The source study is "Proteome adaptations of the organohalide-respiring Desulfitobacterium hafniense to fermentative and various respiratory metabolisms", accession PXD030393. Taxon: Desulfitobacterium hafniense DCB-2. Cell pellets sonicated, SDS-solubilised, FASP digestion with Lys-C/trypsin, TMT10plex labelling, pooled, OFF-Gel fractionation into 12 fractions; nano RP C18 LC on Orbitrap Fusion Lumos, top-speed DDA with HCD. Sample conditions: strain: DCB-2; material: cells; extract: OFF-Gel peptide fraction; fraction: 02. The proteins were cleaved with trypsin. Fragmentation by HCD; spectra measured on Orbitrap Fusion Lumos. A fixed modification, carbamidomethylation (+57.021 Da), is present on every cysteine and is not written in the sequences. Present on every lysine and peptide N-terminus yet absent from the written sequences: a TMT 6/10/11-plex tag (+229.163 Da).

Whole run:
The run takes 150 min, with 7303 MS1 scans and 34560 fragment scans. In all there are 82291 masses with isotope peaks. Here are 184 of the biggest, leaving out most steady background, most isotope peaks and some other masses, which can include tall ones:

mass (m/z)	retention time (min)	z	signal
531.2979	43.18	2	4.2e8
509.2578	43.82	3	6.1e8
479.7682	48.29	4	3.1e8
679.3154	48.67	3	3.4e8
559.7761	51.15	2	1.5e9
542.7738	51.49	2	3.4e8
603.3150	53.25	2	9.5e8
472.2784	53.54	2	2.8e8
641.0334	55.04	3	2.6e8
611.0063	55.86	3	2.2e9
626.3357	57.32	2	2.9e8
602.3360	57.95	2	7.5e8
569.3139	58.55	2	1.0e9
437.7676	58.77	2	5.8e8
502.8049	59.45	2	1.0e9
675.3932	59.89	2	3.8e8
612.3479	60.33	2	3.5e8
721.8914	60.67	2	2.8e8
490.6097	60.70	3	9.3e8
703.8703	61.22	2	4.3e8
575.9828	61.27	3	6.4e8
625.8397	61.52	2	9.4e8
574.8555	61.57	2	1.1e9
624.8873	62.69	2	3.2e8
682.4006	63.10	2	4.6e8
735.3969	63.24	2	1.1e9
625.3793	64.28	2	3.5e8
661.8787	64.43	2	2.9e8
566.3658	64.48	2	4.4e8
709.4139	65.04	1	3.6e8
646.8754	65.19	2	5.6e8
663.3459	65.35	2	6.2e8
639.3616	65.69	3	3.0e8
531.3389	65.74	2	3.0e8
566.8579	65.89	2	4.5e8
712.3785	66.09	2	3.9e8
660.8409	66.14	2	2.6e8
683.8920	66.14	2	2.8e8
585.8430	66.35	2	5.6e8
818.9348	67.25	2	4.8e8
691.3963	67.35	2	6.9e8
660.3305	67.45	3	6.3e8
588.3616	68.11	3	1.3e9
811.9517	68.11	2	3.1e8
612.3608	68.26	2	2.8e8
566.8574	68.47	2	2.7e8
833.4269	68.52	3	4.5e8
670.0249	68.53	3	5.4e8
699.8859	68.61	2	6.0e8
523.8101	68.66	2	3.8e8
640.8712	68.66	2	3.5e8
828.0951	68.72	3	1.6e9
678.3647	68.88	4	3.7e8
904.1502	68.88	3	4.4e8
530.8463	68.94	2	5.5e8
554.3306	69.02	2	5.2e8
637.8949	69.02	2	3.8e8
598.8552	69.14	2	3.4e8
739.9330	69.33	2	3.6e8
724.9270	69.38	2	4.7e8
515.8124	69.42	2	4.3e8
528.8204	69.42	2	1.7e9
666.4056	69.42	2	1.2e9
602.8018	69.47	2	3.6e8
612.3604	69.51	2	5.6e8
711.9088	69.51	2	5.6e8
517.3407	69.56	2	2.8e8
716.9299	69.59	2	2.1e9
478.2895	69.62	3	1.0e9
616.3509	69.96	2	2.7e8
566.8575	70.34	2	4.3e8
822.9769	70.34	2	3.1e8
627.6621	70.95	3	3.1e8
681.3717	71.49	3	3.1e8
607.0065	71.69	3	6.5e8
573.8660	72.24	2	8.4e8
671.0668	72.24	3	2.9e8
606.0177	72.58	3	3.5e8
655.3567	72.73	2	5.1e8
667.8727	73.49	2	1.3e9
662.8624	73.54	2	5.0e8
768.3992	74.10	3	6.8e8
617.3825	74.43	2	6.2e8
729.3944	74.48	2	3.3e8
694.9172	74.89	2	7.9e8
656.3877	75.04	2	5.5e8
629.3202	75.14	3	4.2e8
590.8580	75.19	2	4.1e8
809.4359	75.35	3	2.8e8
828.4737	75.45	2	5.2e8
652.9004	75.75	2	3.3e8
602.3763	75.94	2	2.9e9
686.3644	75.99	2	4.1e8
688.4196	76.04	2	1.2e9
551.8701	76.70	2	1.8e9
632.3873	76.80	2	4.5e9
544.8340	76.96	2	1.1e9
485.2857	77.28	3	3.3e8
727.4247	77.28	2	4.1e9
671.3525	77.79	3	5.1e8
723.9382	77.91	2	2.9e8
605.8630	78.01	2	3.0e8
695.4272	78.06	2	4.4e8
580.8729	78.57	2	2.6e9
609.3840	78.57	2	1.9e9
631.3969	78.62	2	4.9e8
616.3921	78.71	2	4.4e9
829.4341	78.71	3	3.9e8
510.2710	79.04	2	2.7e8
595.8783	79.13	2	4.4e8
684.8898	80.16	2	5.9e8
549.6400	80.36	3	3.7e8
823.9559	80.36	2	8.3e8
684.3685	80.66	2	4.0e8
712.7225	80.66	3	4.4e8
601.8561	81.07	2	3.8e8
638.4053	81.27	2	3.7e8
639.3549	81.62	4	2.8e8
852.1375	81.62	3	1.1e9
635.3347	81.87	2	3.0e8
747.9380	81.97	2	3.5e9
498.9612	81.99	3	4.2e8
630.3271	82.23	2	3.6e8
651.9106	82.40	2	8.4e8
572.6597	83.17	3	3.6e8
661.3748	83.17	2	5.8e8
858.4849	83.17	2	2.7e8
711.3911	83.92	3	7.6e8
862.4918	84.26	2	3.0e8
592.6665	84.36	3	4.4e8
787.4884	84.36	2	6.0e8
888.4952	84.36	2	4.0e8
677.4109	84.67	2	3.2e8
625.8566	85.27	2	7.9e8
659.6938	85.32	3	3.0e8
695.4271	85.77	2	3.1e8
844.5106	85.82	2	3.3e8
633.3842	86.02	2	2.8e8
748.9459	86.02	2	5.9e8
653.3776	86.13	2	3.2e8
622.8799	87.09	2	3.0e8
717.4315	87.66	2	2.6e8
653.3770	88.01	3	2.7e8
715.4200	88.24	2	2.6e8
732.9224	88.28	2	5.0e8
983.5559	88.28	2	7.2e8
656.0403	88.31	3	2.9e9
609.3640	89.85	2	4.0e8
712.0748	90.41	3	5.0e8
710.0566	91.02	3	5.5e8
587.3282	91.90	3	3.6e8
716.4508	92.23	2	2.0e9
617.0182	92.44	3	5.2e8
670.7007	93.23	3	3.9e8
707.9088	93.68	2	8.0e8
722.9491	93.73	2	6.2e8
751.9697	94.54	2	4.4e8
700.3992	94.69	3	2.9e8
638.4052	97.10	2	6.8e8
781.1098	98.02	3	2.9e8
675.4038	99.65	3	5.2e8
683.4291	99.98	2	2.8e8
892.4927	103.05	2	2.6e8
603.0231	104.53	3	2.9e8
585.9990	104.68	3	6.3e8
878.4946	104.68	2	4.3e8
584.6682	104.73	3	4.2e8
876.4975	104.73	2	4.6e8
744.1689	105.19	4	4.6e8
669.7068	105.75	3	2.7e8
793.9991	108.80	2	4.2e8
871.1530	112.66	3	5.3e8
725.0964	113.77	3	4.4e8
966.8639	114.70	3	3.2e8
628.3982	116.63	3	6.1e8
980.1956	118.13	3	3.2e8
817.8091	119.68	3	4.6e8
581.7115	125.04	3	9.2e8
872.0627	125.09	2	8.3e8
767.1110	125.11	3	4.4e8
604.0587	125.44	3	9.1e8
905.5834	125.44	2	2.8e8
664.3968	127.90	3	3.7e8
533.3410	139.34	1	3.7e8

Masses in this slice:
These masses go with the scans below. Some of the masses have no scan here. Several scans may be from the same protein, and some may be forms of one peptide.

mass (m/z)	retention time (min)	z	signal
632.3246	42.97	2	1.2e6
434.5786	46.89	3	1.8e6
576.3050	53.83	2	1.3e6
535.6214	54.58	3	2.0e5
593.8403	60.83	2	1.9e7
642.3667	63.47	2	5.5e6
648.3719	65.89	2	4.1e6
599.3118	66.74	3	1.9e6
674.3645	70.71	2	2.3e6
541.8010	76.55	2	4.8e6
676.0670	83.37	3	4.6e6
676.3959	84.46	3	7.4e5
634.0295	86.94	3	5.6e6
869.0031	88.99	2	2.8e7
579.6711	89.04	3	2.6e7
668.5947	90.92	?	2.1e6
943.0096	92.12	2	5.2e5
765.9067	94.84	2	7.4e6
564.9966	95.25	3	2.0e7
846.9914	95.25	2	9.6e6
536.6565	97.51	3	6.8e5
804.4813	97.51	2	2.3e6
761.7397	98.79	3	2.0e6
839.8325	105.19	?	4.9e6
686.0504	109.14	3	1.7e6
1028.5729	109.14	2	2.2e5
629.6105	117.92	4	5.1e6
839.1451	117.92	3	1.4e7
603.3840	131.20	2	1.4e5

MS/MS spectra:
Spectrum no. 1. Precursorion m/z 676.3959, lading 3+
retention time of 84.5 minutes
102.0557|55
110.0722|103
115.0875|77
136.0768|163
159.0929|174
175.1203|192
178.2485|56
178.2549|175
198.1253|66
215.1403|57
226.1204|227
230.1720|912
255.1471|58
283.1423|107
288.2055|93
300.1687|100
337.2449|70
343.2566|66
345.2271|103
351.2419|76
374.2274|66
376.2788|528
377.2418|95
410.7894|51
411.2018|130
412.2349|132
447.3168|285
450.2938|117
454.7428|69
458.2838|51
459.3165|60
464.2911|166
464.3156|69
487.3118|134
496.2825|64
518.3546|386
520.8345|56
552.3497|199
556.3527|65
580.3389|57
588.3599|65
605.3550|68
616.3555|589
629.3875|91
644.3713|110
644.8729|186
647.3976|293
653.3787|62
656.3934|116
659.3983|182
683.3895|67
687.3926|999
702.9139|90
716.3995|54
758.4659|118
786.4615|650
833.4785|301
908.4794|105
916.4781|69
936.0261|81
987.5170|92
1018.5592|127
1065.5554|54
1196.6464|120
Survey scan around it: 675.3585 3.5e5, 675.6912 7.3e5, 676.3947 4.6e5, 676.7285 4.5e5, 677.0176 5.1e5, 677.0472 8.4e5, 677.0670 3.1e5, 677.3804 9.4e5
Interpretation: KNPEIAAEIEQ[+0.9840]GIR
Certainty: 0.85
Source protein: Protein RecA (recA, B8G068)
Peak labels: 230.1720 (whole tag) | 175.1203 (y1) | 464.2911 (b4^2) | 656.3934 (b8^2) | 345.2271 (y3) | 288.2055 (y2) | 987.5170 (y9) | 351.2419 (b2^2) | 916.4781 (y8) | 556.3527 (b6^2) | 520.8345 (b5^2) | 102.0557 (imm. E) | 716.3995 (y6)

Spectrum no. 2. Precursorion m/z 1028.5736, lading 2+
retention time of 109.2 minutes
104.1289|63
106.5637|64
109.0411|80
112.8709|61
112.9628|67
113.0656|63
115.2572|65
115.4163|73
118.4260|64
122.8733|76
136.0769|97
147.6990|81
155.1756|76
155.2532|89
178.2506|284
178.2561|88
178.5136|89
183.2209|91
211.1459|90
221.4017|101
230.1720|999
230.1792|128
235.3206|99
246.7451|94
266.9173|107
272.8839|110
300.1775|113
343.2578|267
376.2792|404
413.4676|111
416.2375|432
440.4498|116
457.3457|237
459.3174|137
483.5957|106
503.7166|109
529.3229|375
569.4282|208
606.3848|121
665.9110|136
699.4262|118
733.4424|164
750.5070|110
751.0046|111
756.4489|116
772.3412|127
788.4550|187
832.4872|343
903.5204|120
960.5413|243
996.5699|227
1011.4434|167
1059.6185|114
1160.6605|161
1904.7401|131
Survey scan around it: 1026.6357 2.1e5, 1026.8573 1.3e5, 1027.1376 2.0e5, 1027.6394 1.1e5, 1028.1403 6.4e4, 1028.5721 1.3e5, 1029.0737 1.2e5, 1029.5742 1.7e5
Interpretation: GELLGGFGVTPEFM[+15.9949]K
Certainty: 0.99
Source protein: Arylsulfotransferase (Dhaf_0171, B8FZF6)
Peak labels: 230.1720 (whole tag) | 416.2375 (b2) | 376.2792 (y1) | 529.3229 (b3) | 832.4872 (y5-CH4SO) | 960.5413 (b8) | 996.5699 (precursor-CH4SO^2) | 1160.6605 (b10) | 459.3174 (y2-CH4SO) | 606.3848 (y3-CH4SO) | 903.5204 (b7) | 699.4262 (b5) | 756.4489 (b6) | 1059.6185 (b9)

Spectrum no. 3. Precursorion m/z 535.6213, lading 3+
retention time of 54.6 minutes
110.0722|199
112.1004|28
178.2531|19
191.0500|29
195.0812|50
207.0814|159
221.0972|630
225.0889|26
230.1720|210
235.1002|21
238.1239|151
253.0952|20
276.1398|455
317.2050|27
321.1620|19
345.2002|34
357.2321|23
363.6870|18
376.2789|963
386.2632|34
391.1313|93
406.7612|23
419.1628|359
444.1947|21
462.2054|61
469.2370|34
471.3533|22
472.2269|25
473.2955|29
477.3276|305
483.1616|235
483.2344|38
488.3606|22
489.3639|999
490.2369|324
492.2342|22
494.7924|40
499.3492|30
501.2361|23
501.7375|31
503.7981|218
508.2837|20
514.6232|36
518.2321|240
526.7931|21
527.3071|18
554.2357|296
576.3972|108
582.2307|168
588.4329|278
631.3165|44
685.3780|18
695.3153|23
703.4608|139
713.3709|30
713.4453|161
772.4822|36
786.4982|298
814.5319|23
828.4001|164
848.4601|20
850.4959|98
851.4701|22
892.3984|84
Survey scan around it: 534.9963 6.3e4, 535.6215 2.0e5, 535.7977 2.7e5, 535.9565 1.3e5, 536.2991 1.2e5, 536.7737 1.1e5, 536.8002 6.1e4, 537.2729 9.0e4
Interpretation: DM[+15.9949]VGQ[+0.9840]DHVTK
Certainty: 0.95
Source protein: DNA-directed DNA polymerase (Dhaf_0050, B8FY14)
Peak labels: 376.2789 (y1) | 477.3276 (y2) | 230.1720 (whole tag) | 110.0722 (imm. H) | 828.4001 (b6-CH4SO) | 576.3972 (y3) | 892.3984 (b6) | 345.2002 (b1) | 713.3709 (b5-CH4SO) | 317.2050 (a1) | 357.2321 (y4^2) | 492.2342 (b2) | 527.3071 (b3-CH4SO)

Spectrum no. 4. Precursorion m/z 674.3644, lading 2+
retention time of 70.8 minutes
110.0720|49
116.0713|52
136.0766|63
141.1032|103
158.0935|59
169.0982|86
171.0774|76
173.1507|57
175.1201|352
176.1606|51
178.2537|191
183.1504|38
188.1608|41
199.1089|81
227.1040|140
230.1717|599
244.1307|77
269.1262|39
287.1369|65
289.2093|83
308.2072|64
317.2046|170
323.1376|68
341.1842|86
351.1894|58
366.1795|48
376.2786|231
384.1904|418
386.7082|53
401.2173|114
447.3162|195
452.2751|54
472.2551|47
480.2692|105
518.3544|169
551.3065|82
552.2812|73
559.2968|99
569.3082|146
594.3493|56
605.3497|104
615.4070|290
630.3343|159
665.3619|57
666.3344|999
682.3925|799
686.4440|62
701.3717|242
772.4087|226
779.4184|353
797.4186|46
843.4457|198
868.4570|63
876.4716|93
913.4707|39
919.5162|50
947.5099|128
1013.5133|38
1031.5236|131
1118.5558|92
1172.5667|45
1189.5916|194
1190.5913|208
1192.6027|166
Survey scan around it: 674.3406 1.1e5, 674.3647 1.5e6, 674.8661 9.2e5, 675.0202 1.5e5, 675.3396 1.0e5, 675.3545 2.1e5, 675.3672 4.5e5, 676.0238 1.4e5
Interpretation: SYADLPAPER
Certainty: 0.99
Source protein: LUD domain-containing protein (Dhaf_3261, B8G1M7)
Peak labels: 666.3344 (b4) | 682.3925 (y6) | 230.1717 (whole tag) | 384.1904 (y3-NH3) | 779.4184 (b5) | 175.1201 (y1) | 317.2046 (b1) | 569.3082 (y5) | 227.1040 (internal PE) | 1031.5236 (y9) | 947.5099 (b7) | 401.2173 (y3) | 480.2692 (b2) | 141.1032 (internal PA-CO) | 876.4716 (b6) | 169.0982 (internal PA) | 289.2093 (a1) | 551.3065 (b3) | 199.1089 (internal PE-CO) | 552.2812 (y5-NH3) | 287.1369 (y2-NH3) | 868.4570 (y8) | 136.0766 (imm. Y) | 158.0935 (y1-NH3) | 665.3619 (precursor-H2O^2) | 452.2751 (a2) | 919.5162 (a7) | 472.2551 (y4) | 797.4186 (y7) | 1013.5133 (y9-H2O)

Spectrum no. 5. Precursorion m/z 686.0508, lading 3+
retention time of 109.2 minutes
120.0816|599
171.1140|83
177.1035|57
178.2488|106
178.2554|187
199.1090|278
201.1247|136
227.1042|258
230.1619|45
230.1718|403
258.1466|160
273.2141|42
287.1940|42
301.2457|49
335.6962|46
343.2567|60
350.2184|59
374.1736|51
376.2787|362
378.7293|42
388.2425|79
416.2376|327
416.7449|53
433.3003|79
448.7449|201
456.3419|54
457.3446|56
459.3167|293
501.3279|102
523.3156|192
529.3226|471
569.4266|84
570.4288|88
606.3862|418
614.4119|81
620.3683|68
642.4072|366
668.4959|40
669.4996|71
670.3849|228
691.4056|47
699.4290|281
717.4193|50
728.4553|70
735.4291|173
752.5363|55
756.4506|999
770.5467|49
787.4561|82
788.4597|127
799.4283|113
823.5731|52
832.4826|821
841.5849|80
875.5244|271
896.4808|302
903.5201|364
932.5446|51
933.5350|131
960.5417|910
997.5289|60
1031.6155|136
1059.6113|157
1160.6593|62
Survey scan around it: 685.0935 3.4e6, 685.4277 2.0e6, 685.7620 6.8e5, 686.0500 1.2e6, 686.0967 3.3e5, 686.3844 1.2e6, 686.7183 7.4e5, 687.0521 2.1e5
Same neutral mass as scan 2, in a different charge state and at about the same time. The peaks in common include that scan's b3, b5, b6, b7, b8, b9, b10 and y1.
Interpretation: GELLGGFGVTPEFM[+15.9949]K
Certainty: 0.99
Source protein: Arylsulfotransferase (Dhaf_0171, B8FZF6)
Peak labels: 756.4506 (b6) | 960.5417 (b8) | 832.4826 (y5-CH4SO) | 120.0816 (imm. F) | 529.3226 (b3) | 606.3862 (y3-CH4SO) | 230.1718 (whole tag) | 642.4072 (b4) | 903.5201 (b7) | 376.2787 (y1) | 416.2376 (b2) | 896.4808 (y5) | 459.3167 (y2-CH4SO) | 699.4290 (b5) | 199.1090 (internal TP) | 875.5244 (a7) | 227.1042 (internal PE) | 670.3849 (y3) | 448.7449 (y5^2) | 523.3156 (y2) | 735.4291 (y4-CH4SO) | 258.1466 (internal GVT) | 1059.6113 (b9) | 1031.6155 (a9) | 201.1247 (internal VT) | 933.5350 (y6-CH4SO) | 799.4283 (y4) | 501.3279 (a3) | 171.1140 (internal LG) | 614.4119 (a4) | 388.2425 (a2) | 728.4553 (a6) | 1160.6593 (b10) | 997.5289 (y6) | 416.7449 (y5-CH4SO^2) | 374.1736 (internal PEF) | 932.5446 (a8) | 335.6962 (y3^2) | 287.1940 (b1)

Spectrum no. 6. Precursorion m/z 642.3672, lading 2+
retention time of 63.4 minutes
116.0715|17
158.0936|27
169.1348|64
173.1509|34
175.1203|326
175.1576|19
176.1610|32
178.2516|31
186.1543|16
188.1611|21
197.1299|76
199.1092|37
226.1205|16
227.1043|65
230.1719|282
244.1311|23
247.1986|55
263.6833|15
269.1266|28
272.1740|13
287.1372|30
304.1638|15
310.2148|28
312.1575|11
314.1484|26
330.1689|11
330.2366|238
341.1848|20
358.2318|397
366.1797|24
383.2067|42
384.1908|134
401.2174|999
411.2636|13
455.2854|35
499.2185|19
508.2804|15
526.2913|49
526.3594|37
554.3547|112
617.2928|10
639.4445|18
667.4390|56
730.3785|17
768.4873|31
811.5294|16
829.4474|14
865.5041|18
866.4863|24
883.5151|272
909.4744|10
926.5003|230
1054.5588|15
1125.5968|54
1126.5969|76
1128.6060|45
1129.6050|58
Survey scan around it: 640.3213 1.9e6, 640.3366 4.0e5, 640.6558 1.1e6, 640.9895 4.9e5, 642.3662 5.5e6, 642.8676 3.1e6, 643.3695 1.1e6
Interpretation: QPVITDPER
Certainty: 0.99
Source protein: NADPH-dependent FMN reductase (Dhaf_2817, B8FXC2)
Peak labels: 401.2174 (y3) | 358.2318 (b1) | 175.1203 (y1) | 230.1719 (whole tag) | 883.5151 (b6) | 330.2366 (a1) | 926.5003 (y8) | 384.1908 (y3-NH3) | 554.3547 (b3) | 197.1299 (internal PV) | 227.1043 (internal PE) | 169.1348 (internal PV-CO) | 667.4390 (b4) | 526.2913 (internal PVITD) | 383.2067 (y3-H2O) | 526.3594 (a3) | 199.1092 (internal PE-CO) | 455.2854 (b2) | 768.4873 (b5) | 287.1372 (y2-NH3) | 310.2148 (internal PVI) | 158.0936 (y1-NH3) | 866.4863 (b6-NH3) | 499.2185 (y4-NH3) | 865.5041 (b6-H2O) | 639.4445 (a4) | 730.3785 (y6) | 304.1638 (y2) | 829.4474 (y7) | 411.2636 (internal PVIT) | 330.1689 (internal ITD) | 312.1575 (internal ITD-H2O) | 617.2928 (y5) | 909.4744 (y8-NH3)

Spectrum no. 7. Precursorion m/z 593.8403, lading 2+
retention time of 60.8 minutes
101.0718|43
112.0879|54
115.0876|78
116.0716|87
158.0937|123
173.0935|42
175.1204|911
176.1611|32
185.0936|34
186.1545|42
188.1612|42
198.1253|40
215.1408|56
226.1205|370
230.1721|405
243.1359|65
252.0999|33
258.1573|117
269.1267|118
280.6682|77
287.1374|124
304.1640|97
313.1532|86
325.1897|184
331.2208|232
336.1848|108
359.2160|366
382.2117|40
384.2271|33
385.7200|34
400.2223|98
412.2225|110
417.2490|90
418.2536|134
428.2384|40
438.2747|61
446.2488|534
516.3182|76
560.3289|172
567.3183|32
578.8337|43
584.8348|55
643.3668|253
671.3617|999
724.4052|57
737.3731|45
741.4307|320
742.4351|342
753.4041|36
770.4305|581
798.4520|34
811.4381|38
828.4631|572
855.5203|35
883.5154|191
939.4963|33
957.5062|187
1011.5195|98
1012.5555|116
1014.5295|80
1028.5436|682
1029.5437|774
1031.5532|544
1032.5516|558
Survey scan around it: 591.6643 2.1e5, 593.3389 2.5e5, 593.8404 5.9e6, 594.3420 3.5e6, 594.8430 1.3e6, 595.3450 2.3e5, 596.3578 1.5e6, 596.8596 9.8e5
Interpretation: ESPQVLER
Certainty: 0.99
Source protein: DNA-directed DNA polymerase (Dhaf_0050, B8FY14)
Peak labels: 671.3617 (b4) | 175.1204 (y1) | 770.4305 (b5) | 828.4631 (y7) | 446.2488 (b2) | 230.1721 (whole tag) | 226.1205 (internal PQ) | 359.2160 (b1) | 742.4351 (a5) | 741.4307 (y6) | 643.3668 (a4) | 331.2208 (a1) | 883.5154 (b6) | 325.1897 (internal PQV) | 418.2536 (a2) | 287.1374 (y2-NH3) | 158.0937 (y1-NH3) | 1012.5555 (b7) | 412.2225 (internal SPQV) | 400.2223 (y3-NH3) | 304.1640 (y2) | 417.2490 (y3) | 313.1532 (internal SPQ) | 516.3182 (y4) | 243.1359 (internal LE) | 438.2747 (internal PQVL) | 724.4052 (y6-NH3) | 215.1408 (internal LE-CO) | 584.8348 (precursor-H2O^2) | 112.0879 (imm. R-NH3) | 101.0718 (imm. Q) | 428.2384 (b2-H2O) | 198.1253 (internal PQ-CO) | 811.4381 (y7-NH3) | 753.4041 (b5-NH3) | 855.5203 (a6) | 185.0936 (internal SP) | 567.3183 (internal PQVLE)

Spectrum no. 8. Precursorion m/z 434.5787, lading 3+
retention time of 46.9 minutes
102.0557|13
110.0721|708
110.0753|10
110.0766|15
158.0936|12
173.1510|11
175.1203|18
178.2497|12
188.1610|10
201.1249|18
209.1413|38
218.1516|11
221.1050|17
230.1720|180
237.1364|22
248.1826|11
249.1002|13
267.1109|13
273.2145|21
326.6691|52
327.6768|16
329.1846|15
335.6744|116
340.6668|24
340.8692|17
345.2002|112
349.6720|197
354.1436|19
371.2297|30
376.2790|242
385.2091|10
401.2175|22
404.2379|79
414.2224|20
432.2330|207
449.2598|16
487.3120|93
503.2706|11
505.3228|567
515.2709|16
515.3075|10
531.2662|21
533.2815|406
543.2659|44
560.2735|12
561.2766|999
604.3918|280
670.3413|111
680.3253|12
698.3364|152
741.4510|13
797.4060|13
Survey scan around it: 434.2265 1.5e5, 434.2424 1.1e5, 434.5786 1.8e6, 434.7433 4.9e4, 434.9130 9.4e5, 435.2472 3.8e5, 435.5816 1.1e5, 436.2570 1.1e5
Interpretation: DSEHVEK
Certainty: 0.99
Source protein: DNA-directed DNA polymerase (Dhaf_0050, B8FY14)
Peak labels: 561.2766 (b3) | 110.0721 (imm. H) | 505.3228 (y2) | 533.2815 (a3) | 604.3918 (y3) | 376.2790 (y1) | 432.2330 (b2) | 349.6720 (b4^2) | 230.1720 (whole tag) | 698.3364 (b4) | 345.2002 (b1) | 670.3413 (a4) | 487.3120 (y2-H2O) | 404.2379 (a2) | 543.2659 (b3-H2O) | 209.1413 (internal HV-CO) | 371.2297 (y4^2) | 340.6668 (b4-H2O^2) | 237.1364 (internal HV) | 414.2224 (b2-H2O) | 354.1436 (internal SEH) | 267.1109 (internal EH) | 102.0557 (imm. E) | 797.4060 (b5) | 741.4510 (y4) | 249.1002 (internal EH-H2O) | 680.3253 (b4-H2O)

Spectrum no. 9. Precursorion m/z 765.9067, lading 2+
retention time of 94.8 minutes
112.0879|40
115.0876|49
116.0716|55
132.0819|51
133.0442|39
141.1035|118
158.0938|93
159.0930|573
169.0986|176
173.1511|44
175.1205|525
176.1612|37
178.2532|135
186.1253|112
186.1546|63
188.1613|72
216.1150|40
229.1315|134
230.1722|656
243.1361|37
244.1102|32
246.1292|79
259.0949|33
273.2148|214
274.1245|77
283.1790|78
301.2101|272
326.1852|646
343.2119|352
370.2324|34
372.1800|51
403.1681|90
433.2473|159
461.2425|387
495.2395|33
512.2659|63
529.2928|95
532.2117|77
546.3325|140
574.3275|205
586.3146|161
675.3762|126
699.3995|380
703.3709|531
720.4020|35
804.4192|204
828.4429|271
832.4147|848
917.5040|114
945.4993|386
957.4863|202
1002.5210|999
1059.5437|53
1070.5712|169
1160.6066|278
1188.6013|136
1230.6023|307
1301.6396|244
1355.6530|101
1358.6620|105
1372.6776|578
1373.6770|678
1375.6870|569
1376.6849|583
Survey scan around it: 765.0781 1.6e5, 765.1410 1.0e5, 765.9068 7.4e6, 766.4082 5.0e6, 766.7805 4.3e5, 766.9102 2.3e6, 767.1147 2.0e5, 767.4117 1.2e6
Interpretation: ACLEELGWPAR
Certainty: 0.99
Source protein: LUD domain-containing protein (Dhaf_3261, B8G1M7)
Peak labels: 1002.5210 (b7) | 832.4147 (b5) | 230.1722 (whole tag) | 326.1852 (y3-NH3) | 159.0930 (imm. W) | 703.3709 (b4) | 175.1205 (y1) | 461.2425 (b2) | 945.4993 (b6) | 699.3995 (y6) | 343.2119 (y3) | 1230.6023 (y10) | 1160.6066 (a8) | 301.2101 (b1) | 828.4429 (y7) | 273.2148 (a1) | 574.3275 (b3) | 804.4192 (a5) | 957.4863 (y8) | 169.0986 (internal PA) | 1070.5712 (y9) | 586.3146 (y5) | 433.2473 (a2) | 546.3325 (a3) | 1188.6013 (b8) | 229.1315 (y2-NH3) | 675.3762 (a4) | 141.1035 (internal PA-CO) | 917.5040 (a6) | 529.2928 (y4) | 158.0938 (y1-NH3) | 403.1681 (internal CLE) | 246.1292 (internal CL-CO) | 532.2117 (internal CLEE) | 274.1245 (internal CL) | 512.2659 (y4-NH3) | 372.1800 (internal LEE) | 216.1150 (internal GW-CO) | 112.0879 (imm. R-NH3) | 133.0442 (imm. C(cam)) | 243.1361 (internal LE) | 259.0949 (internal EE) | 244.1102 (internal GW)

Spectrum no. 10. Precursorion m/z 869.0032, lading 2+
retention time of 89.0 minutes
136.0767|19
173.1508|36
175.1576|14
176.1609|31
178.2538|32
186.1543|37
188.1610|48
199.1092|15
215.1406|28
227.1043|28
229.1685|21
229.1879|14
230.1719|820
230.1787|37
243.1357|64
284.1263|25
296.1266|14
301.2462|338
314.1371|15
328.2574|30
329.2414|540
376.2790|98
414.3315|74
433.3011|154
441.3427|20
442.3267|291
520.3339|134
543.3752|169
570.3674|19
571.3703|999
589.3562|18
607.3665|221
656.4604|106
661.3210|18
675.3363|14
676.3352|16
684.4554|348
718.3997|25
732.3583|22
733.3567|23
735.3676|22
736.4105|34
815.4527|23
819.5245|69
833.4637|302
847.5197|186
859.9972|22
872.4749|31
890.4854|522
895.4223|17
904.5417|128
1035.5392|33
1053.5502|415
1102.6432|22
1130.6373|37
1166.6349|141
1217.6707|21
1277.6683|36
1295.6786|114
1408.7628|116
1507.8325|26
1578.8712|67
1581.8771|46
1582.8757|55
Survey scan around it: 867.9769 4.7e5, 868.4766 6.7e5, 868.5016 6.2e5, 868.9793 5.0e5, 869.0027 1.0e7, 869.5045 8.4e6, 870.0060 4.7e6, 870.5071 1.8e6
Interpretation: VIEIYGPESSGK
Certainty: 0.99
Source protein: Protein RecA (recA, B8G068)
Peak labels: 571.3703 (b3) | 230.1719 (whole tag) | 329.2414 (b1) | 890.4854 (y7) | 1053.5502 (y8) | 684.4554 (b4) | 301.2462 (a1) | 833.4637 (y6) | 442.3267 (b2) | 607.3665 (y4) | 847.5197 (b5) | 543.3752 (a3) | 433.3011 (y2) | 1166.6349 (y9) | 520.3339 (y3) | 904.5417 (b6) | 1408.7628 (y11) | 1295.6786 (y10) | 656.4604 (a4) | 376.2790 (y1) | 414.3315 (a2) | 819.5245 (a5) | 243.1357 (internal IE) | 1130.6373 (b8) | 1277.6683 (y10-H2O) | 736.4105 (y5) | 1035.5392 (y8-H2O) | 872.4749 (y7-H2O) | 215.1406 (internal IE-CO) | 227.1043 (internal PE) | 718.3997 (y5-H2O) | 284.1263 (internal GPE) | 815.4527 (y6-H2O) | 1102.6432 (a8) | 859.9972 (precursor-H2O^2) | 1217.6707 (b9) | 136.0767 (imm. Y) | 589.3562 (y4-H2O) | 199.1092 (internal PE-CO) | 314.1371 (internal PES) | 296.1266 (internal PES-H2O)

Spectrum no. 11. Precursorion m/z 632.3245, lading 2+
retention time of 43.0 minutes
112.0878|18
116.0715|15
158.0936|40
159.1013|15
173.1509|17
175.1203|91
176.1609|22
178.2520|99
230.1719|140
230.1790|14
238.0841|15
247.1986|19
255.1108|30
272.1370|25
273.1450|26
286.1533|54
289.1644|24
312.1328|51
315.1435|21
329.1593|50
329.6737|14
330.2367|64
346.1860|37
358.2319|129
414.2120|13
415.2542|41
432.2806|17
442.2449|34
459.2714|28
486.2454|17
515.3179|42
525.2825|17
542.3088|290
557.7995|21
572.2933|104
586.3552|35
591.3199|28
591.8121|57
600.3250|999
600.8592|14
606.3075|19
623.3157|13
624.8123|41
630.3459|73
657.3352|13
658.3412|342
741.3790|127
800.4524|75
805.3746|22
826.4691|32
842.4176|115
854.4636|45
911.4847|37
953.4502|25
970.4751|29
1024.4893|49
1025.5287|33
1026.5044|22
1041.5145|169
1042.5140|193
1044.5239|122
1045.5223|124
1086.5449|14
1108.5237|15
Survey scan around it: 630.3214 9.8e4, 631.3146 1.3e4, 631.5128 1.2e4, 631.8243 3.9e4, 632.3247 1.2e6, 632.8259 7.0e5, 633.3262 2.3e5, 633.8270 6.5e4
Interpretation: QGQDM[+15.9949]IGNR
Certainty: 0.99
Source protein: Protein RecA (recA, B8G068)
Peak labels: 600.3250 (precursor-CH4SO^2) | 658.3412 (b4) | 542.3088 (y5-CH4SO) | 230.1719 (whole tag) | 358.2319 (b1) | 741.3790 (b5-CH4SO) | 842.4176 (y8-CH4SO) | 175.1203 (y1) | 630.3459 (a4) | 330.2367 (a1) | 329.1593 (y3-NH3) | 854.4636 (b6-CH4SO) | 515.3179 (a3) | 415.2542 (b2) | 158.0936 (y1-NH3) | 911.4847 (b7-CH4SO) | 346.1860 (y3) | 442.2449 (y4-NH3) | 1025.5287 (b8-CH4SO) | 459.2714 (y4) | 272.1370 (y2-NH3) | 289.1644 (y2) | 805.3746 (b5) | 606.3075 (y5) | 112.0878 (imm. R-NH3) | 623.3157 (precursor-H2O^2) | 657.3352 (y6-CH4SO)

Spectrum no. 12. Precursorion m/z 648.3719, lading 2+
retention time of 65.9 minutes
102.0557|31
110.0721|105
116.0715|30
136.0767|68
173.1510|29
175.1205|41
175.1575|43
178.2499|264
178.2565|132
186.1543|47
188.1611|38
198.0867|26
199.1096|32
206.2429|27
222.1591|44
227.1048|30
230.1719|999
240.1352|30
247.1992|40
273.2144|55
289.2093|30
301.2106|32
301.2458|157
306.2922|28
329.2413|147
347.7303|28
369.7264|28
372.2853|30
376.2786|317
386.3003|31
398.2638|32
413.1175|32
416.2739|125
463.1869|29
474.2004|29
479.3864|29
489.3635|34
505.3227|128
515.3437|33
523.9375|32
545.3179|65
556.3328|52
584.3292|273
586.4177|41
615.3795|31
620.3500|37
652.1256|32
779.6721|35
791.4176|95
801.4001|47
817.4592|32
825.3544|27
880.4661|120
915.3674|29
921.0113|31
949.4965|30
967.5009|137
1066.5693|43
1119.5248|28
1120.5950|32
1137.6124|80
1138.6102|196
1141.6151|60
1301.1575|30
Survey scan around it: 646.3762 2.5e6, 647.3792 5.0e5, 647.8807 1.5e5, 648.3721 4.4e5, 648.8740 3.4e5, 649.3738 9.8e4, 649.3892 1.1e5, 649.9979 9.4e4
Interpretation: VSPYDEK
Certainty: 0.95
Source protein: Arylsulfotransferase (Dhaf_0171, B8FZF6)
Peak labels: 230.1719 (whole tag) | 376.2786 (y1) | 301.2458 (a1) | 329.2413 (b1) | 967.5009 (y6) | 505.3227 (y2) | 416.2739 (b2) | 880.4661 (y5) | 791.4176 (b5) | 136.0767 (imm. Y) | 620.3500 (y3) | 398.2638 (b2-H2O) | 102.0557 (imm. E) | 949.4965 (y6-H2O) | 463.1869 (internal SPYD)

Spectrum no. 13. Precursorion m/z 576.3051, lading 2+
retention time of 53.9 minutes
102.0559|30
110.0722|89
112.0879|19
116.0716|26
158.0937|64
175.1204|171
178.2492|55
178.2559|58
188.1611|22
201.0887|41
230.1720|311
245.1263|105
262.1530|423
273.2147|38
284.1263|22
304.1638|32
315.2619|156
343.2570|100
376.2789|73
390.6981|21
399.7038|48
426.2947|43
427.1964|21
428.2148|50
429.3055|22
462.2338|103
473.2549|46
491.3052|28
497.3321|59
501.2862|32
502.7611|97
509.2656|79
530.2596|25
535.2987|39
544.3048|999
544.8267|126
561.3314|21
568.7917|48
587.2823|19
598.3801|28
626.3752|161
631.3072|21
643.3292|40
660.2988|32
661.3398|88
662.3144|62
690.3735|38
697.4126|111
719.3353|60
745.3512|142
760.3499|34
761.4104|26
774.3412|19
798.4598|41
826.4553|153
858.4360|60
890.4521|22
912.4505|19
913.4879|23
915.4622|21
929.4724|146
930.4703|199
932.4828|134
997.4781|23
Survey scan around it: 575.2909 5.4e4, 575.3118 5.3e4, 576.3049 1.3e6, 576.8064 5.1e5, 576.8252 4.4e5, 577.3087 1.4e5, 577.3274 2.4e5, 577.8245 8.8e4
Interpretation: LM[+15.9949]AEAESR
Certainty: 0.99
Source protein: Secreted protein (Dhaf_3465, B8FQ22)
Peak labels: 544.3048 (precursor-CH4SO^2) | 262.1530 (y2) | 230.1720 (whole tag) | 175.1204 (y1) | 626.3752 (b4-CH4SO) | 315.2619 (a1) | 826.4553 (b6-CH4SO) | 745.3512 (y7-CH4SO) | 697.4126 (b5-CH4SO) | 245.1263 (y2-NH3) | 462.2338 (y4) | 343.2570 (b1) | 158.0937 (y1-NH3) | 662.3144 (y6) | 497.3321 (b3-CH4SO) | 426.2947 (b2-CH4SO) | 690.3735 (b4) | 102.0559 (imm. E) | 761.4104 (b5) | 913.4879 (b7-CH4SO) | 890.4521 (b6) | 561.3314 (b3) | 112.0879 (imm. R-NH3)

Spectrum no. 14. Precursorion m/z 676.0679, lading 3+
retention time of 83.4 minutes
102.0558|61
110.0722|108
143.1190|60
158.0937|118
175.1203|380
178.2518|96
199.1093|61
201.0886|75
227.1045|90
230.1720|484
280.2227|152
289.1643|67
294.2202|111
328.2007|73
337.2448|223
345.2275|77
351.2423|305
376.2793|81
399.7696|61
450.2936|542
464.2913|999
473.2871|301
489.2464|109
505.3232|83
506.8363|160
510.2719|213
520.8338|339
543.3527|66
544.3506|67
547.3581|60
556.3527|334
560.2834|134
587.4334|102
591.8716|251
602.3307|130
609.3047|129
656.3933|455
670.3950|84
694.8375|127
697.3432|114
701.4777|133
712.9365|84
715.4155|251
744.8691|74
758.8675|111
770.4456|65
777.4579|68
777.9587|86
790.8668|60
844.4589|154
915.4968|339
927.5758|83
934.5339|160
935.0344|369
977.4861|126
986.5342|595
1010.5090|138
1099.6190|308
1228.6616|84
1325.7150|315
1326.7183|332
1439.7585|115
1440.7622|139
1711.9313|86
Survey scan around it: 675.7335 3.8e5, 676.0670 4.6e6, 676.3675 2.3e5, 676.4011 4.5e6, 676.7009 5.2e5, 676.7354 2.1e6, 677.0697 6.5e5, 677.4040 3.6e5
Compared with scan 1, the neutral mass is about 0.98 Da lighter. Recurring here: that scan's b2^2, b4^2, b5^2, b6^2, b8^2, y1 and y3. Shifted by that mass: that scan's y6 to 715.4155, y8 to 915.4968, y9 to 986.5342.
Interpretation: KNPEIAAEIEQGIR
Certainty: 0.99
Source protein: Protein RecA (recA, B8G068)
Peak labels: 464.2913 (b4^2) | 986.5342 (y9) | 230.1720 (whole tag) | 656.3933 (b8^2) | 175.1203 (y1) | 520.8338 (b5^2) | 915.4968 (y8) | 556.3527 (b6^2) | 1326.7183 (y12 13C) | 1325.7150 (y12) | 1099.6190 (y10) | 351.2423 (b2^2) | 473.2871 (y4) | 715.4155 (y6) | 591.8716 (b7^2) | 844.4589 (y7) | 1440.7622 (y13 13C) | 701.4777 (b2) | 602.3307 (y5) | 158.0937 (y1-NH3) | 1439.7585 (y13) | 294.2202 (b1^2) | 587.4334 (b1) | 227.1045 (internal PE) | 777.9587 (b10^2 13C) | 1228.6616 (y11) | 670.3950 (precursor-NH3^3) | 712.9365 (b9^2) | 927.5758 (b4) | 345.2275 (y3) | 201.0886 (internal AE) | 328.2007 (y3-NH3) | 777.4579 (b10^2) | 199.1093 (internal PE-CO) | 102.0558 (imm. E) | 399.7696 (b3^2)

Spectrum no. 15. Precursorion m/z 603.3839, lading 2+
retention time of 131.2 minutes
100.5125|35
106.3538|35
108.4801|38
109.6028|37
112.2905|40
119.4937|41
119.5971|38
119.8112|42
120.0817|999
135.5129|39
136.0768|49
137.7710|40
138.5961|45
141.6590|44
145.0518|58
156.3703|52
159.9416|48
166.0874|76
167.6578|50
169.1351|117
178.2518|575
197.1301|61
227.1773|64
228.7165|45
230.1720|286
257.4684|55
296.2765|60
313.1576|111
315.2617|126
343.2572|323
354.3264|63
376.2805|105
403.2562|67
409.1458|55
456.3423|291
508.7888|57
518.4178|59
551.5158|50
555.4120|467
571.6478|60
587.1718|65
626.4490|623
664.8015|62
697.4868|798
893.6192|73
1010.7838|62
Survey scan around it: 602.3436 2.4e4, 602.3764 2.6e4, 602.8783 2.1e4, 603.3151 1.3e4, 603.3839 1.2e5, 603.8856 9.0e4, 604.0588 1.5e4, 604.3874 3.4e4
Interpretation: IIVAAPVFF
Certainty: 0.99
Source protein: NADPH-dependent FMN reductase (Dhaf_2817, B8FXC2)
Peak labels: 120.0817 (imm. F) | 697.4868 (b5) | 626.4490 (b4) | 555.4120 (b3) | 343.2572 (b1) | 456.3423 (b2) | 230.1720 (whole tag) | 315.2617 (a1) | 169.1351 (internal PV-CO) | 313.1576 (y2) | 166.0874 (y1) | 197.1301 (internal PV)

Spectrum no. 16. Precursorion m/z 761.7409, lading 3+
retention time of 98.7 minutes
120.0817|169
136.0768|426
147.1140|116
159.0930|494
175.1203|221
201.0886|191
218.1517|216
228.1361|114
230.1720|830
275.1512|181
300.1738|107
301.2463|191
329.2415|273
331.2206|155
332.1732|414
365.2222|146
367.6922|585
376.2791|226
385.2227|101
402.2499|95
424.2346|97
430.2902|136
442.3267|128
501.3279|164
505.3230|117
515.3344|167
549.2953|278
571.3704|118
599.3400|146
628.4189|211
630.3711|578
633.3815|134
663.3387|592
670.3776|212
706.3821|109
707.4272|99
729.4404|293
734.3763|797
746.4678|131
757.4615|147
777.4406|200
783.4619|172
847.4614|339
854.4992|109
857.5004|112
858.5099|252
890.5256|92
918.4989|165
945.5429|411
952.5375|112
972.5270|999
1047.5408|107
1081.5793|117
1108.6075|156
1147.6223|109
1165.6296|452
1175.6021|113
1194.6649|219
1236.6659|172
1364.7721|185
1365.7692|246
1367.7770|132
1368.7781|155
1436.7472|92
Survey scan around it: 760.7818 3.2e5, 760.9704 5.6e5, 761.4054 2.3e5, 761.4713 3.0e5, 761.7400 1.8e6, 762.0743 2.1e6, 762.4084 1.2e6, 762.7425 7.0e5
Interpretation: TAM[+15.9949]NALAEAGYSTEIINIR
Certainty: 0.99
Source protein: NADPH-dependent FMN reductase (Dhaf_2817, B8FXC2)
Peak labels: 230.1720 (whole tag) | 734.3763 (b5) | 663.3387 (b4) | 1165.6296 (y10) | 136.0768 (imm. Y) | 945.5429 (y8) | 847.4614 (b6) | 549.2953 (b3) | 858.5099 (y7) | 175.1203 (y1) | 670.3776 (b5-CH4SO) | 628.4189 (y5) | 1236.6659 (y11) | 783.4619 (b6-CH4SO) | 515.3344 (y4) | 918.4989 (b7) | 1108.6075 (y9) | 331.2206 (b1) | 757.4615 (y6) | 599.3400 (b4-CH4SO) | 1175.6021 (b10) | 1147.6223 (y10-H2O) | 854.4992 (b7-CH4SO) | 706.3821 (a5) | 1047.5408 (b8) | 385.2227 (y3-NH3) | 402.2499 (y3) | 1436.7472 (y13)

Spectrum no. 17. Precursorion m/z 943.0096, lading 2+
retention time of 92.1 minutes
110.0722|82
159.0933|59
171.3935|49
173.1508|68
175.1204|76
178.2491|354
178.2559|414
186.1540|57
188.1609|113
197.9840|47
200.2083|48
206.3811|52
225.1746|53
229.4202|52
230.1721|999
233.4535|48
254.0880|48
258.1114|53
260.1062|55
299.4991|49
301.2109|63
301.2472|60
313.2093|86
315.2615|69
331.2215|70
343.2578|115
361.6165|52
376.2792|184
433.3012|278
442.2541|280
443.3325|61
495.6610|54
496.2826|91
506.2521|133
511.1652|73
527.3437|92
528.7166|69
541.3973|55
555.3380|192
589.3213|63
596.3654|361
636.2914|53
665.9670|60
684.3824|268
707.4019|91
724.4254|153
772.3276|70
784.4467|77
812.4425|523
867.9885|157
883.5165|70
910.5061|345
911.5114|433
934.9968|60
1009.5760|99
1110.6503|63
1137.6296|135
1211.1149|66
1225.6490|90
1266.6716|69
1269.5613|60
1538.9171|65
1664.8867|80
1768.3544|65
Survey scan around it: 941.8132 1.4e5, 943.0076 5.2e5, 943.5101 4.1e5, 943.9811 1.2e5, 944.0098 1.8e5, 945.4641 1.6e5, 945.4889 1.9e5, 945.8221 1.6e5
Interpretation: M[+15.9949]EIEQVWQYGK
Certainty: 0.99
Source protein: Arylsulfotransferase (Dhaf_0171, B8FZF6)
Peak labels: 230.1721 (whole tag) | 812.4425 (b5-CH4SO) | 911.5114 (b6-CH4SO) | 596.3654 (y3) | 910.5061 (y5) | 442.2541 (b2-CH4SO) | 433.3012 (y2) | 684.3824 (b4-CH4SO) | 555.3380 (b3-CH4SO) | 376.2792 (y1) | 724.4254 (y4) | 1137.6296 (y7) | 506.2521 (b2) | 1009.5760 (y6) | 707.4019 (y4-NH3) | 1225.6490 (b8-CH4SO) | 1266.6716 (y8) | 159.0933 (imm. W)

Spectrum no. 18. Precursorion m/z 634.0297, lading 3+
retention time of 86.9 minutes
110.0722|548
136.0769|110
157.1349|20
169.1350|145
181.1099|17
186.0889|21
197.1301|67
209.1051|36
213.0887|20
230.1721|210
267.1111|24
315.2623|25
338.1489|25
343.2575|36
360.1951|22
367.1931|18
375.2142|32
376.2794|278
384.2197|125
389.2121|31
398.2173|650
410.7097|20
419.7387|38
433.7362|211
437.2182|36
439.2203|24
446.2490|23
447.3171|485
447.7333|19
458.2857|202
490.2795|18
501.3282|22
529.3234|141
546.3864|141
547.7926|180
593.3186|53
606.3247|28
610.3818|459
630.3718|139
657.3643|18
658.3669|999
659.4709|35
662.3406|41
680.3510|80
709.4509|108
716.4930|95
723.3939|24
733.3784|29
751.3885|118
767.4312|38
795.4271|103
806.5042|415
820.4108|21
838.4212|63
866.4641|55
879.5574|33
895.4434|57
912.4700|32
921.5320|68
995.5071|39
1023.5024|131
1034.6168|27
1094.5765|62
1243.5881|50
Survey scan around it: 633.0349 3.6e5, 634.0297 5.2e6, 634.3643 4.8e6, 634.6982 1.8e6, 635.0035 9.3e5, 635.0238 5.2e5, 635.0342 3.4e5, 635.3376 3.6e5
Interpretation: IDAEHALDPVYAK
Certainty: 0.99
Source protein: Protein RecA (recA, B8G068)
Peak labels: 658.3669 (b4) | 398.2173 (b5^2) | 110.0722 (imm. H) | 447.3171 (y2) | 610.3818 (y3) | 806.5042 (y5) | 376.2794 (y1) | 433.7362 (b6^2) | 230.1721 (whole tag) | 458.2857 (b2) | 547.7926 (b8^2) | 169.1350 (internal PV-CO) | 529.3234 (b3) | 630.3718 (a4) | 136.0769 (imm. Y) | 709.4509 (y4) | 795.4271 (b5) | 921.5320 (y6) | 197.1301 (internal PV) | 1094.5765 (b8) | 866.4641 (b6) | 767.4312 (a5) | 209.1051 (internal HA) | 437.2182 (internal HALD) | 343.2575 (b1) | 389.2121 (b5-H2O^2) | 1034.6168 (y7) | 315.2623 (a1) | 338.1489 (internal AEH) | 267.1111 (internal EH) | 360.1951 (internal PVY) | 501.3282 (a3) | 213.0887 (internal DP) | 490.2795 (b7^2) | 181.1099 (internal HA-CO)

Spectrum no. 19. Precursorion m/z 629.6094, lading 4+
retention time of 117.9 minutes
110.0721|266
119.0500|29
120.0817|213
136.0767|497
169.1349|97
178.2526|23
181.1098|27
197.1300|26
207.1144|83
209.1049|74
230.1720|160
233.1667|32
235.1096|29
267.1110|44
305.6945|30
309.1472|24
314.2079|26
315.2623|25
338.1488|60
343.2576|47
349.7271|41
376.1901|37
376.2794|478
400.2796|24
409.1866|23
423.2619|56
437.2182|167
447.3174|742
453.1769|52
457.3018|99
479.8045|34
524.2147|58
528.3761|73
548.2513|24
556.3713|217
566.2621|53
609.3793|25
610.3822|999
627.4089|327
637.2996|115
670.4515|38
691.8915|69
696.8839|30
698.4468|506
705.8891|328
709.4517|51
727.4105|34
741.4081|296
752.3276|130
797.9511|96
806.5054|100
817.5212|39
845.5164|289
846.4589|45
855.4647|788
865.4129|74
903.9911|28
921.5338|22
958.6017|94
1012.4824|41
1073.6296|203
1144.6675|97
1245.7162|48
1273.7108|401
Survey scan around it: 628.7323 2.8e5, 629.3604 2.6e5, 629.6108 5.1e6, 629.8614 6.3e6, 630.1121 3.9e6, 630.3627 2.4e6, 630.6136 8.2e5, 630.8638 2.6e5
Compared with scan 18, the neutral mass is about 615.34 Da heavier. Recurring here: that scan's b1, y1, y2, y3, y4, y5 and y6. Shifted by that mass, divided by the ion's charge: that scan's b2 to 1073.6296 (b9 here), b3 to 1144.6675 (b10 here), b4 to 1273.7108 (b11 here), b5^2 to 705.8891 (b12^2 here), b6^2 to 741.4081 (b13^2 here).
Interpretation: LGGVAAFIDAEHALDPVYAK
Certainty: 0.99
Source protein: Protein RecA (recA, B8G068)
Peak labels: 610.3822 (y3) | 855.4647 (b15^2) | 447.3174 (y2) | 698.4468 (b6) | 136.0767 (imm. Y) | 376.2794 (y1) | 1273.7108 (b11) | 705.8891 (b12^2) | 627.4089 (b5) | 741.4081 (b13^2) | 845.5164 (b7) | 110.0721 (imm. H) | 556.3713 (b4) | 120.0817 (imm. F) | 1073.6296 (b9) | 437.2182 (internal HALD) | 230.1720 (whole tag) | 806.5054 (y5) | 457.3018 (b3) | 169.1349 (internal PV-CO) | 1144.6675 (b10) | 797.9511 (b14^2) | 958.6017 (b8) | 207.1144 (internal YA-CO) | 209.1049 (internal HA) | 528.3761 (a4) | 338.1488 (internal AEH) | 453.1769 (internal DAEH) | 709.4517 (y4) | 1245.7162 (a11) | 343.2576 (b1) | 846.4589 (b15-H2O^2) | 267.1110 (internal EH) | 817.5212 (a7) | 670.4515 (a6) | 376.1901 (internal FID) | 696.8839 (b12-H2O^2) | 305.6945 (y3^2) | 235.1096 (internal YA) | 903.9911 (b16^2) | 181.1098 (internal HA-CO) | 197.1300 (internal PV) | 315.2623 (a1) | 400.2796 (b2) | 409.1866 (internal AEHA) | 921.5338 (y6)

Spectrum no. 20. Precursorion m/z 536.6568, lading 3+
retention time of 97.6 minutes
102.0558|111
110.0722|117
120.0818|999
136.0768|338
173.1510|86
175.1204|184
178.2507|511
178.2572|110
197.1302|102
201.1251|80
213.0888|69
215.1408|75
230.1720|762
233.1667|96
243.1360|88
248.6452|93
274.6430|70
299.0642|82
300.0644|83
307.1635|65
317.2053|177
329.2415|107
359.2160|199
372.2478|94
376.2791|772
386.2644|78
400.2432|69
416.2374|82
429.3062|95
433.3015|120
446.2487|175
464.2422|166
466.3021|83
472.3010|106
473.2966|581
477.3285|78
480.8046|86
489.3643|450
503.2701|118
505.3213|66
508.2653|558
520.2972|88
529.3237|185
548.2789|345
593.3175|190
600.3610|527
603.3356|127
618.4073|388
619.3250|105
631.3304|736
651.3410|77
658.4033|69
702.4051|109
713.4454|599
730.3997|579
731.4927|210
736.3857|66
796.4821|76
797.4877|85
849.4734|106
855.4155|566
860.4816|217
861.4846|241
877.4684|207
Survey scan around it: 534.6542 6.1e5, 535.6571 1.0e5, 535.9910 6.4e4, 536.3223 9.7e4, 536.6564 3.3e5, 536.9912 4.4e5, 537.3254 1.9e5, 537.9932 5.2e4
Interpretation: EGSQVFLELK
Certainty: 0.99
Source protein: Arylsulfotransferase (Dhaf_0171, B8FZF6)
Peak labels: 120.0818 (imm. F) | 376.2791 (y1) | 230.1720 (whole tag) | 631.3304 (b4) | 730.3997 (b5) | 489.3643 (y2) | 618.4073 (y3) | 731.4927 (y4) | 877.4684 (b6) | 359.2160 (b1) | 603.3356 (a4) | 503.2701 (b3) | 102.0558 (imm. E) | 702.4051 (a5) | 849.4734 (a6) | 480.8046 (y6-NH3^2) | 416.2374 (b2)

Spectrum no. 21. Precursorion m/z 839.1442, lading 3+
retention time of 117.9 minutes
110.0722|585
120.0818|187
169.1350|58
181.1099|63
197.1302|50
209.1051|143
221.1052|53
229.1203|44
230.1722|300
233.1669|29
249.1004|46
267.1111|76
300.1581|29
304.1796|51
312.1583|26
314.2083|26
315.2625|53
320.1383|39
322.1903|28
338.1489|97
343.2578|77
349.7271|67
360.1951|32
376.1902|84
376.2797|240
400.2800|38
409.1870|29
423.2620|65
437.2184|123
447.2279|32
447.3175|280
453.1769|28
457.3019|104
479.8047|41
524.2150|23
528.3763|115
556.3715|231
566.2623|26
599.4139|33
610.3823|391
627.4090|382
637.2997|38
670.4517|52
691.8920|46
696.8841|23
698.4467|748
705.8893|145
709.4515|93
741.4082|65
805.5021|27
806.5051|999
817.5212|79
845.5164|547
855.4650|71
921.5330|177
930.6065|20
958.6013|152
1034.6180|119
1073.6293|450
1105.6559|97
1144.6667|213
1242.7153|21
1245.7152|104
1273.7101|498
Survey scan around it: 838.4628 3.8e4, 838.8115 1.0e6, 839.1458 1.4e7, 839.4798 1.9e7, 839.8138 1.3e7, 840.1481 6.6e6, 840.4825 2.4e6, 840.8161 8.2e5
Same neutral mass as scan 19, in a different charge state and at about the same time. Recurring here: that scan's b13^2, b15^2, y1, y2, y3, y4, y5 and y6.
Interpretation: LGGVAAFIDAEHALDPVYAK
Certainty: 0.99
Source protein: Protein RecA (recA, B8G068)
Peak labels: 806.5051 (y5) | 698.4467 (b6) | 110.0722 (imm. H) | 845.5164 (b7) | 1273.7101 (b11) | 1073.6293 (b9) | 610.3823 (y3) | 627.4090 (b5) | 230.1722 (whole tag) | 447.3175 (y2) | 376.2797 (y1) | 556.3715 (b4) | 1144.6667 (b10) | 120.0818 (imm. F) | 921.5330 (y6) | 958.6013 (b8) | 705.8893 (b12^2) | 209.1051 (internal HA) | 437.2184 (internal HALD) | 1034.6180 (y7) | 528.3763 (a4) | 1245.7152 (a11) | 457.3019 (b3) | 1105.6559 (y8) | 338.1489 (internal AEH) | 709.4515 (y4) | 376.1902 (internal FID) | 817.5212 (a7) | 343.2578 (b1) | 267.1111 (internal EH) | 855.4650 (b15^2) | 741.4082 (b13^2) | 181.1099 (internal HA-CO) | 169.1350 (internal PV-CO) | 315.2625 (a1) | 670.4517 (a6) | 197.1302 (internal PV) | 249.1004 (internal EH-H2O) | 229.1203 (internal ID) | 320.1383 (internal AEH-H2O) | 400.2800 (b2) | 599.4139 (a5) | 447.2279 (internal AFID) | 360.1951 (internal PVY) | 300.1581 (internal IDA) | 409.1870 (internal AEHA) | 453.1769 (internal DAEH) | 322.1903 (internal HAL) | 312.1583 (internal DPV) | 696.8841 (b12-H2O^2) | 1242.7153 (y9) | 930.6065 (a8)

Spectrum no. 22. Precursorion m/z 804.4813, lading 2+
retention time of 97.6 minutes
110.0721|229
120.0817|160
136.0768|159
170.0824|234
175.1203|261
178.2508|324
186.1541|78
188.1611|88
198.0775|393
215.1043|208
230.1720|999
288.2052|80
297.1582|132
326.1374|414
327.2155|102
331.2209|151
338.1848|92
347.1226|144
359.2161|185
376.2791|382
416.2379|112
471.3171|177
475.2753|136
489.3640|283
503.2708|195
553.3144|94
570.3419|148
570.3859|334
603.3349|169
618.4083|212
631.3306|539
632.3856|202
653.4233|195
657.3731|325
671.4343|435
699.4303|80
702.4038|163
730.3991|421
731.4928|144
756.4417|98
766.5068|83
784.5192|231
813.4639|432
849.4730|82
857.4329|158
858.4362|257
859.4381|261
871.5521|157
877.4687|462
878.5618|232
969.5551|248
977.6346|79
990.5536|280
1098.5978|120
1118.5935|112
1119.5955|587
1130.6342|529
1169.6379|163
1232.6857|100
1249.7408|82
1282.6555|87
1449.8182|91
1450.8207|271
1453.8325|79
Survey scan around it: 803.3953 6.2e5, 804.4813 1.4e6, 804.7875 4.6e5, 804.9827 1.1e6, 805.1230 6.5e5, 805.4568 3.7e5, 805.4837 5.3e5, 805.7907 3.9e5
The same neutral mass as scan 20, at another charge and at about the same time. The peaks in common include scan 20's b3, b4, b5, b6, y1, y2, y3 and y4.
Interpretation: EGSQVFLELK
Certainty: 0.99
Source protein: Arylsulfotransferase (Dhaf_0171, B8FZF6)
Peak labels: 230.1720 (whole tag) | 1119.5955 (b8) | 631.3306 (b4) | 877.4687 (b6) | 730.3991 (b5) | 376.2791 (y1) | 489.3640 (y2) | 990.5536 (b7) | 878.5618 (y5) | 618.4083 (y3) | 503.2708 (b3) | 359.2161 (b1) | 603.3349 (a4) | 702.4038 (a5) | 120.0817 (imm. F) | 331.2209 (a1) | 731.4928 (y4) | 475.2753 (a3) | 416.2379 (b2) | 1232.6857 (b9) | 1249.7408 (y9) | 849.4730 (a6) | 977.6346 (y6)

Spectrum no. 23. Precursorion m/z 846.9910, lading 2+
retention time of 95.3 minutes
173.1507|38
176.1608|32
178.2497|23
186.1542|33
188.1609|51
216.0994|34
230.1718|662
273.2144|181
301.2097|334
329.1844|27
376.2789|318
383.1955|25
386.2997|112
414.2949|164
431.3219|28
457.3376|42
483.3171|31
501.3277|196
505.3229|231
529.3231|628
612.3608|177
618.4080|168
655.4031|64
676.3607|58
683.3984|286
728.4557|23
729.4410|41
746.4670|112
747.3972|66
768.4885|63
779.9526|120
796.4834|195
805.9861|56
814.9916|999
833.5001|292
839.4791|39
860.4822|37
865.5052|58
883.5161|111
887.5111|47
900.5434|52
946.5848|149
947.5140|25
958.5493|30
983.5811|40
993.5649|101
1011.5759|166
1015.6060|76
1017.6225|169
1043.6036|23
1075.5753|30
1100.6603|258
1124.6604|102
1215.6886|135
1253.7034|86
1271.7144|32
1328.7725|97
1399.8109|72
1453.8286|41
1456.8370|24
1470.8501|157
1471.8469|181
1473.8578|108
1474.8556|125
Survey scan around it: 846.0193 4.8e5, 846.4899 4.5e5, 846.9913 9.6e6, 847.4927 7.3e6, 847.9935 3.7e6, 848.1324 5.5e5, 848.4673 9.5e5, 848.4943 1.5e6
Interpretation: ALDM[+15.9949]ALSQIEK
Certainty: 0.99
Source protein: Protein RecA (recA, B8G068)
Peak labels: 814.9916 (precursor-CH4SO^2) | 230.1718 (whole tag) | 529.3231 (b3) | 301.2097 (b1) | 376.2789 (y1) | 833.5001 (y5) | 683.3984 (b5-CH4SO) | 1100.6603 (y8-CH4SO) | 505.3229 (y2) | 501.3277 (a3) | 796.4834 (b6-CH4SO) | 273.2144 (a1) | 612.3608 (b4-CH4SO) | 1017.6225 (y7) | 618.4080 (y3) | 1011.5759 (b8-CH4SO) | 414.2949 (b2) | 946.5848 (y6) | 1215.6886 (y9-CH4SO) | 386.2997 (a2) | 746.4670 (y4) | 883.5161 (b7-CH4SO) | 1124.6604 (b9-CH4SO) | 1328.7725 (y10-CH4SO) | 1253.7034 (b10-CH4SO) | 747.3972 (b5) | 676.3607 (b4) | 729.4410 (y4-NH3) | 860.4822 (b6) | 1075.5753 (b8) | 329.1844 (internal LSQ) | 947.5140 (b7) | 728.4557 (y4-H2O)

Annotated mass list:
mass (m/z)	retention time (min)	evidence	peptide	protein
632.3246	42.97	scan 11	QGQDM[+15.9949]IGNR	recA
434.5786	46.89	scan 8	DSEHVEK	DNA-directed DNA polymerase (B8FY14)
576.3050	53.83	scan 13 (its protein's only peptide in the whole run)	LM[+15.9949]AEAESR	Secreted protein (B8FQ22) (rests on one peptide)
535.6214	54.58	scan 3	DM[+15.9949]VGQ[+0.9840]DHVTK	DNA-directed DNA polymerase (B8FY14)
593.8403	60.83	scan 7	ESPQVLER	DNA-directed DNA polymerase (B8FY14)
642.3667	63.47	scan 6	QPVITDPER	NADPH-dependent FMN reductase (B8FXC2)
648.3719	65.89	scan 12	VSPYDEK	Arylsulfotransferase (B8FZF6)
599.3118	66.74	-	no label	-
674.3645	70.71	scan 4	SYADLPAPER	LUD domain-containing protein (B8G1M7)
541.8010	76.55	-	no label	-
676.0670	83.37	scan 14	KNPEIAAEIEQGIR	recA
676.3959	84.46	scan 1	KNPEIAAEIEQ[+0.9840]GIR	recA
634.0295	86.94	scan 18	IDAEHALDPVYAK	recA
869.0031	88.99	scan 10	VIEIYGPESSGK	recA
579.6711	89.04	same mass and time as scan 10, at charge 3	VIEIYGPESSGK	recA
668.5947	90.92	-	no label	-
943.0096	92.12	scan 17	M[+15.9949]EIEQVWQYGK	Arylsulfotransferase (B8FZF6)
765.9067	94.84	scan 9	ACLEELGWPAR	LUD domain-containing protein (B8G1M7)
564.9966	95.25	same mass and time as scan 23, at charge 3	ALDM[+15.9949]ALSQIEK	recA
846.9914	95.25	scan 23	ALDM[+15.9949]ALSQIEK	recA
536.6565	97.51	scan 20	EGSQVFLELK	Arylsulfotransferase (B8FZF6)
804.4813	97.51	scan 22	EGSQVFLELK	Arylsulfotransferase (B8FZF6)
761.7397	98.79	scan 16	TAM[+15.9949]NALAEAGYSTEIINIR	NADPH-dependent FMN reductase (B8FXC2)
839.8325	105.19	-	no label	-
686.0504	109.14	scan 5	GELLGGFGVTPEFM[+15.9949]K	Arylsulfotransferase (B8FZF6)
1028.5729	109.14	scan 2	GELLGGFGVTPEFM[+15.9949]K	Arylsulfotransferase (B8FZF6)
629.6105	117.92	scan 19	LGGVAAFIDAEHALDPVYAK	recA
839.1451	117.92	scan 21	LGGVAAFIDAEHALDPVYAK	recA
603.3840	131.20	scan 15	IIVAAPVFF	NADPH-dependent FMN reductase (B8FXC2)

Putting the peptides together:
- Scans 1, 10, 11, 14, 18, 19, 21 and 23: 6 peptides of Protein RecA (recA, B8G068). These scans cover residues 9-19, 62-73, 87-106, 234-242 and 312-325 of its 346 residues.
- Scans 2, 5, 12, 17, 20 and 22: 4 peptides of Arylsulfotransferase (Dhaf_0171, B8FZF6). These scans cover residues 396-406, 492-498, 506-520 and 553-562 of its 626 residues.
- Scans 3, 7 and 8: 3 peptides of DNA-directed DNA polymerase (Dhaf_0050, B8FY14). These scans cover residues 17-26, 365-372 and 525-531 of its 554 residues.
- Scans 4 and 9: 2 peptides of LUD domain-containing protein (Dhaf_3261, B8G1M7). These scans cover residues 97-117 of its 222 residues.
- Scans 6, 15 and 16: 3 peptides of NADPH-dependent FMN reductase (Dhaf_2817, B8FXC2). These scans cover residues 24-42, 80-88 and 114-122 of its 194 residues.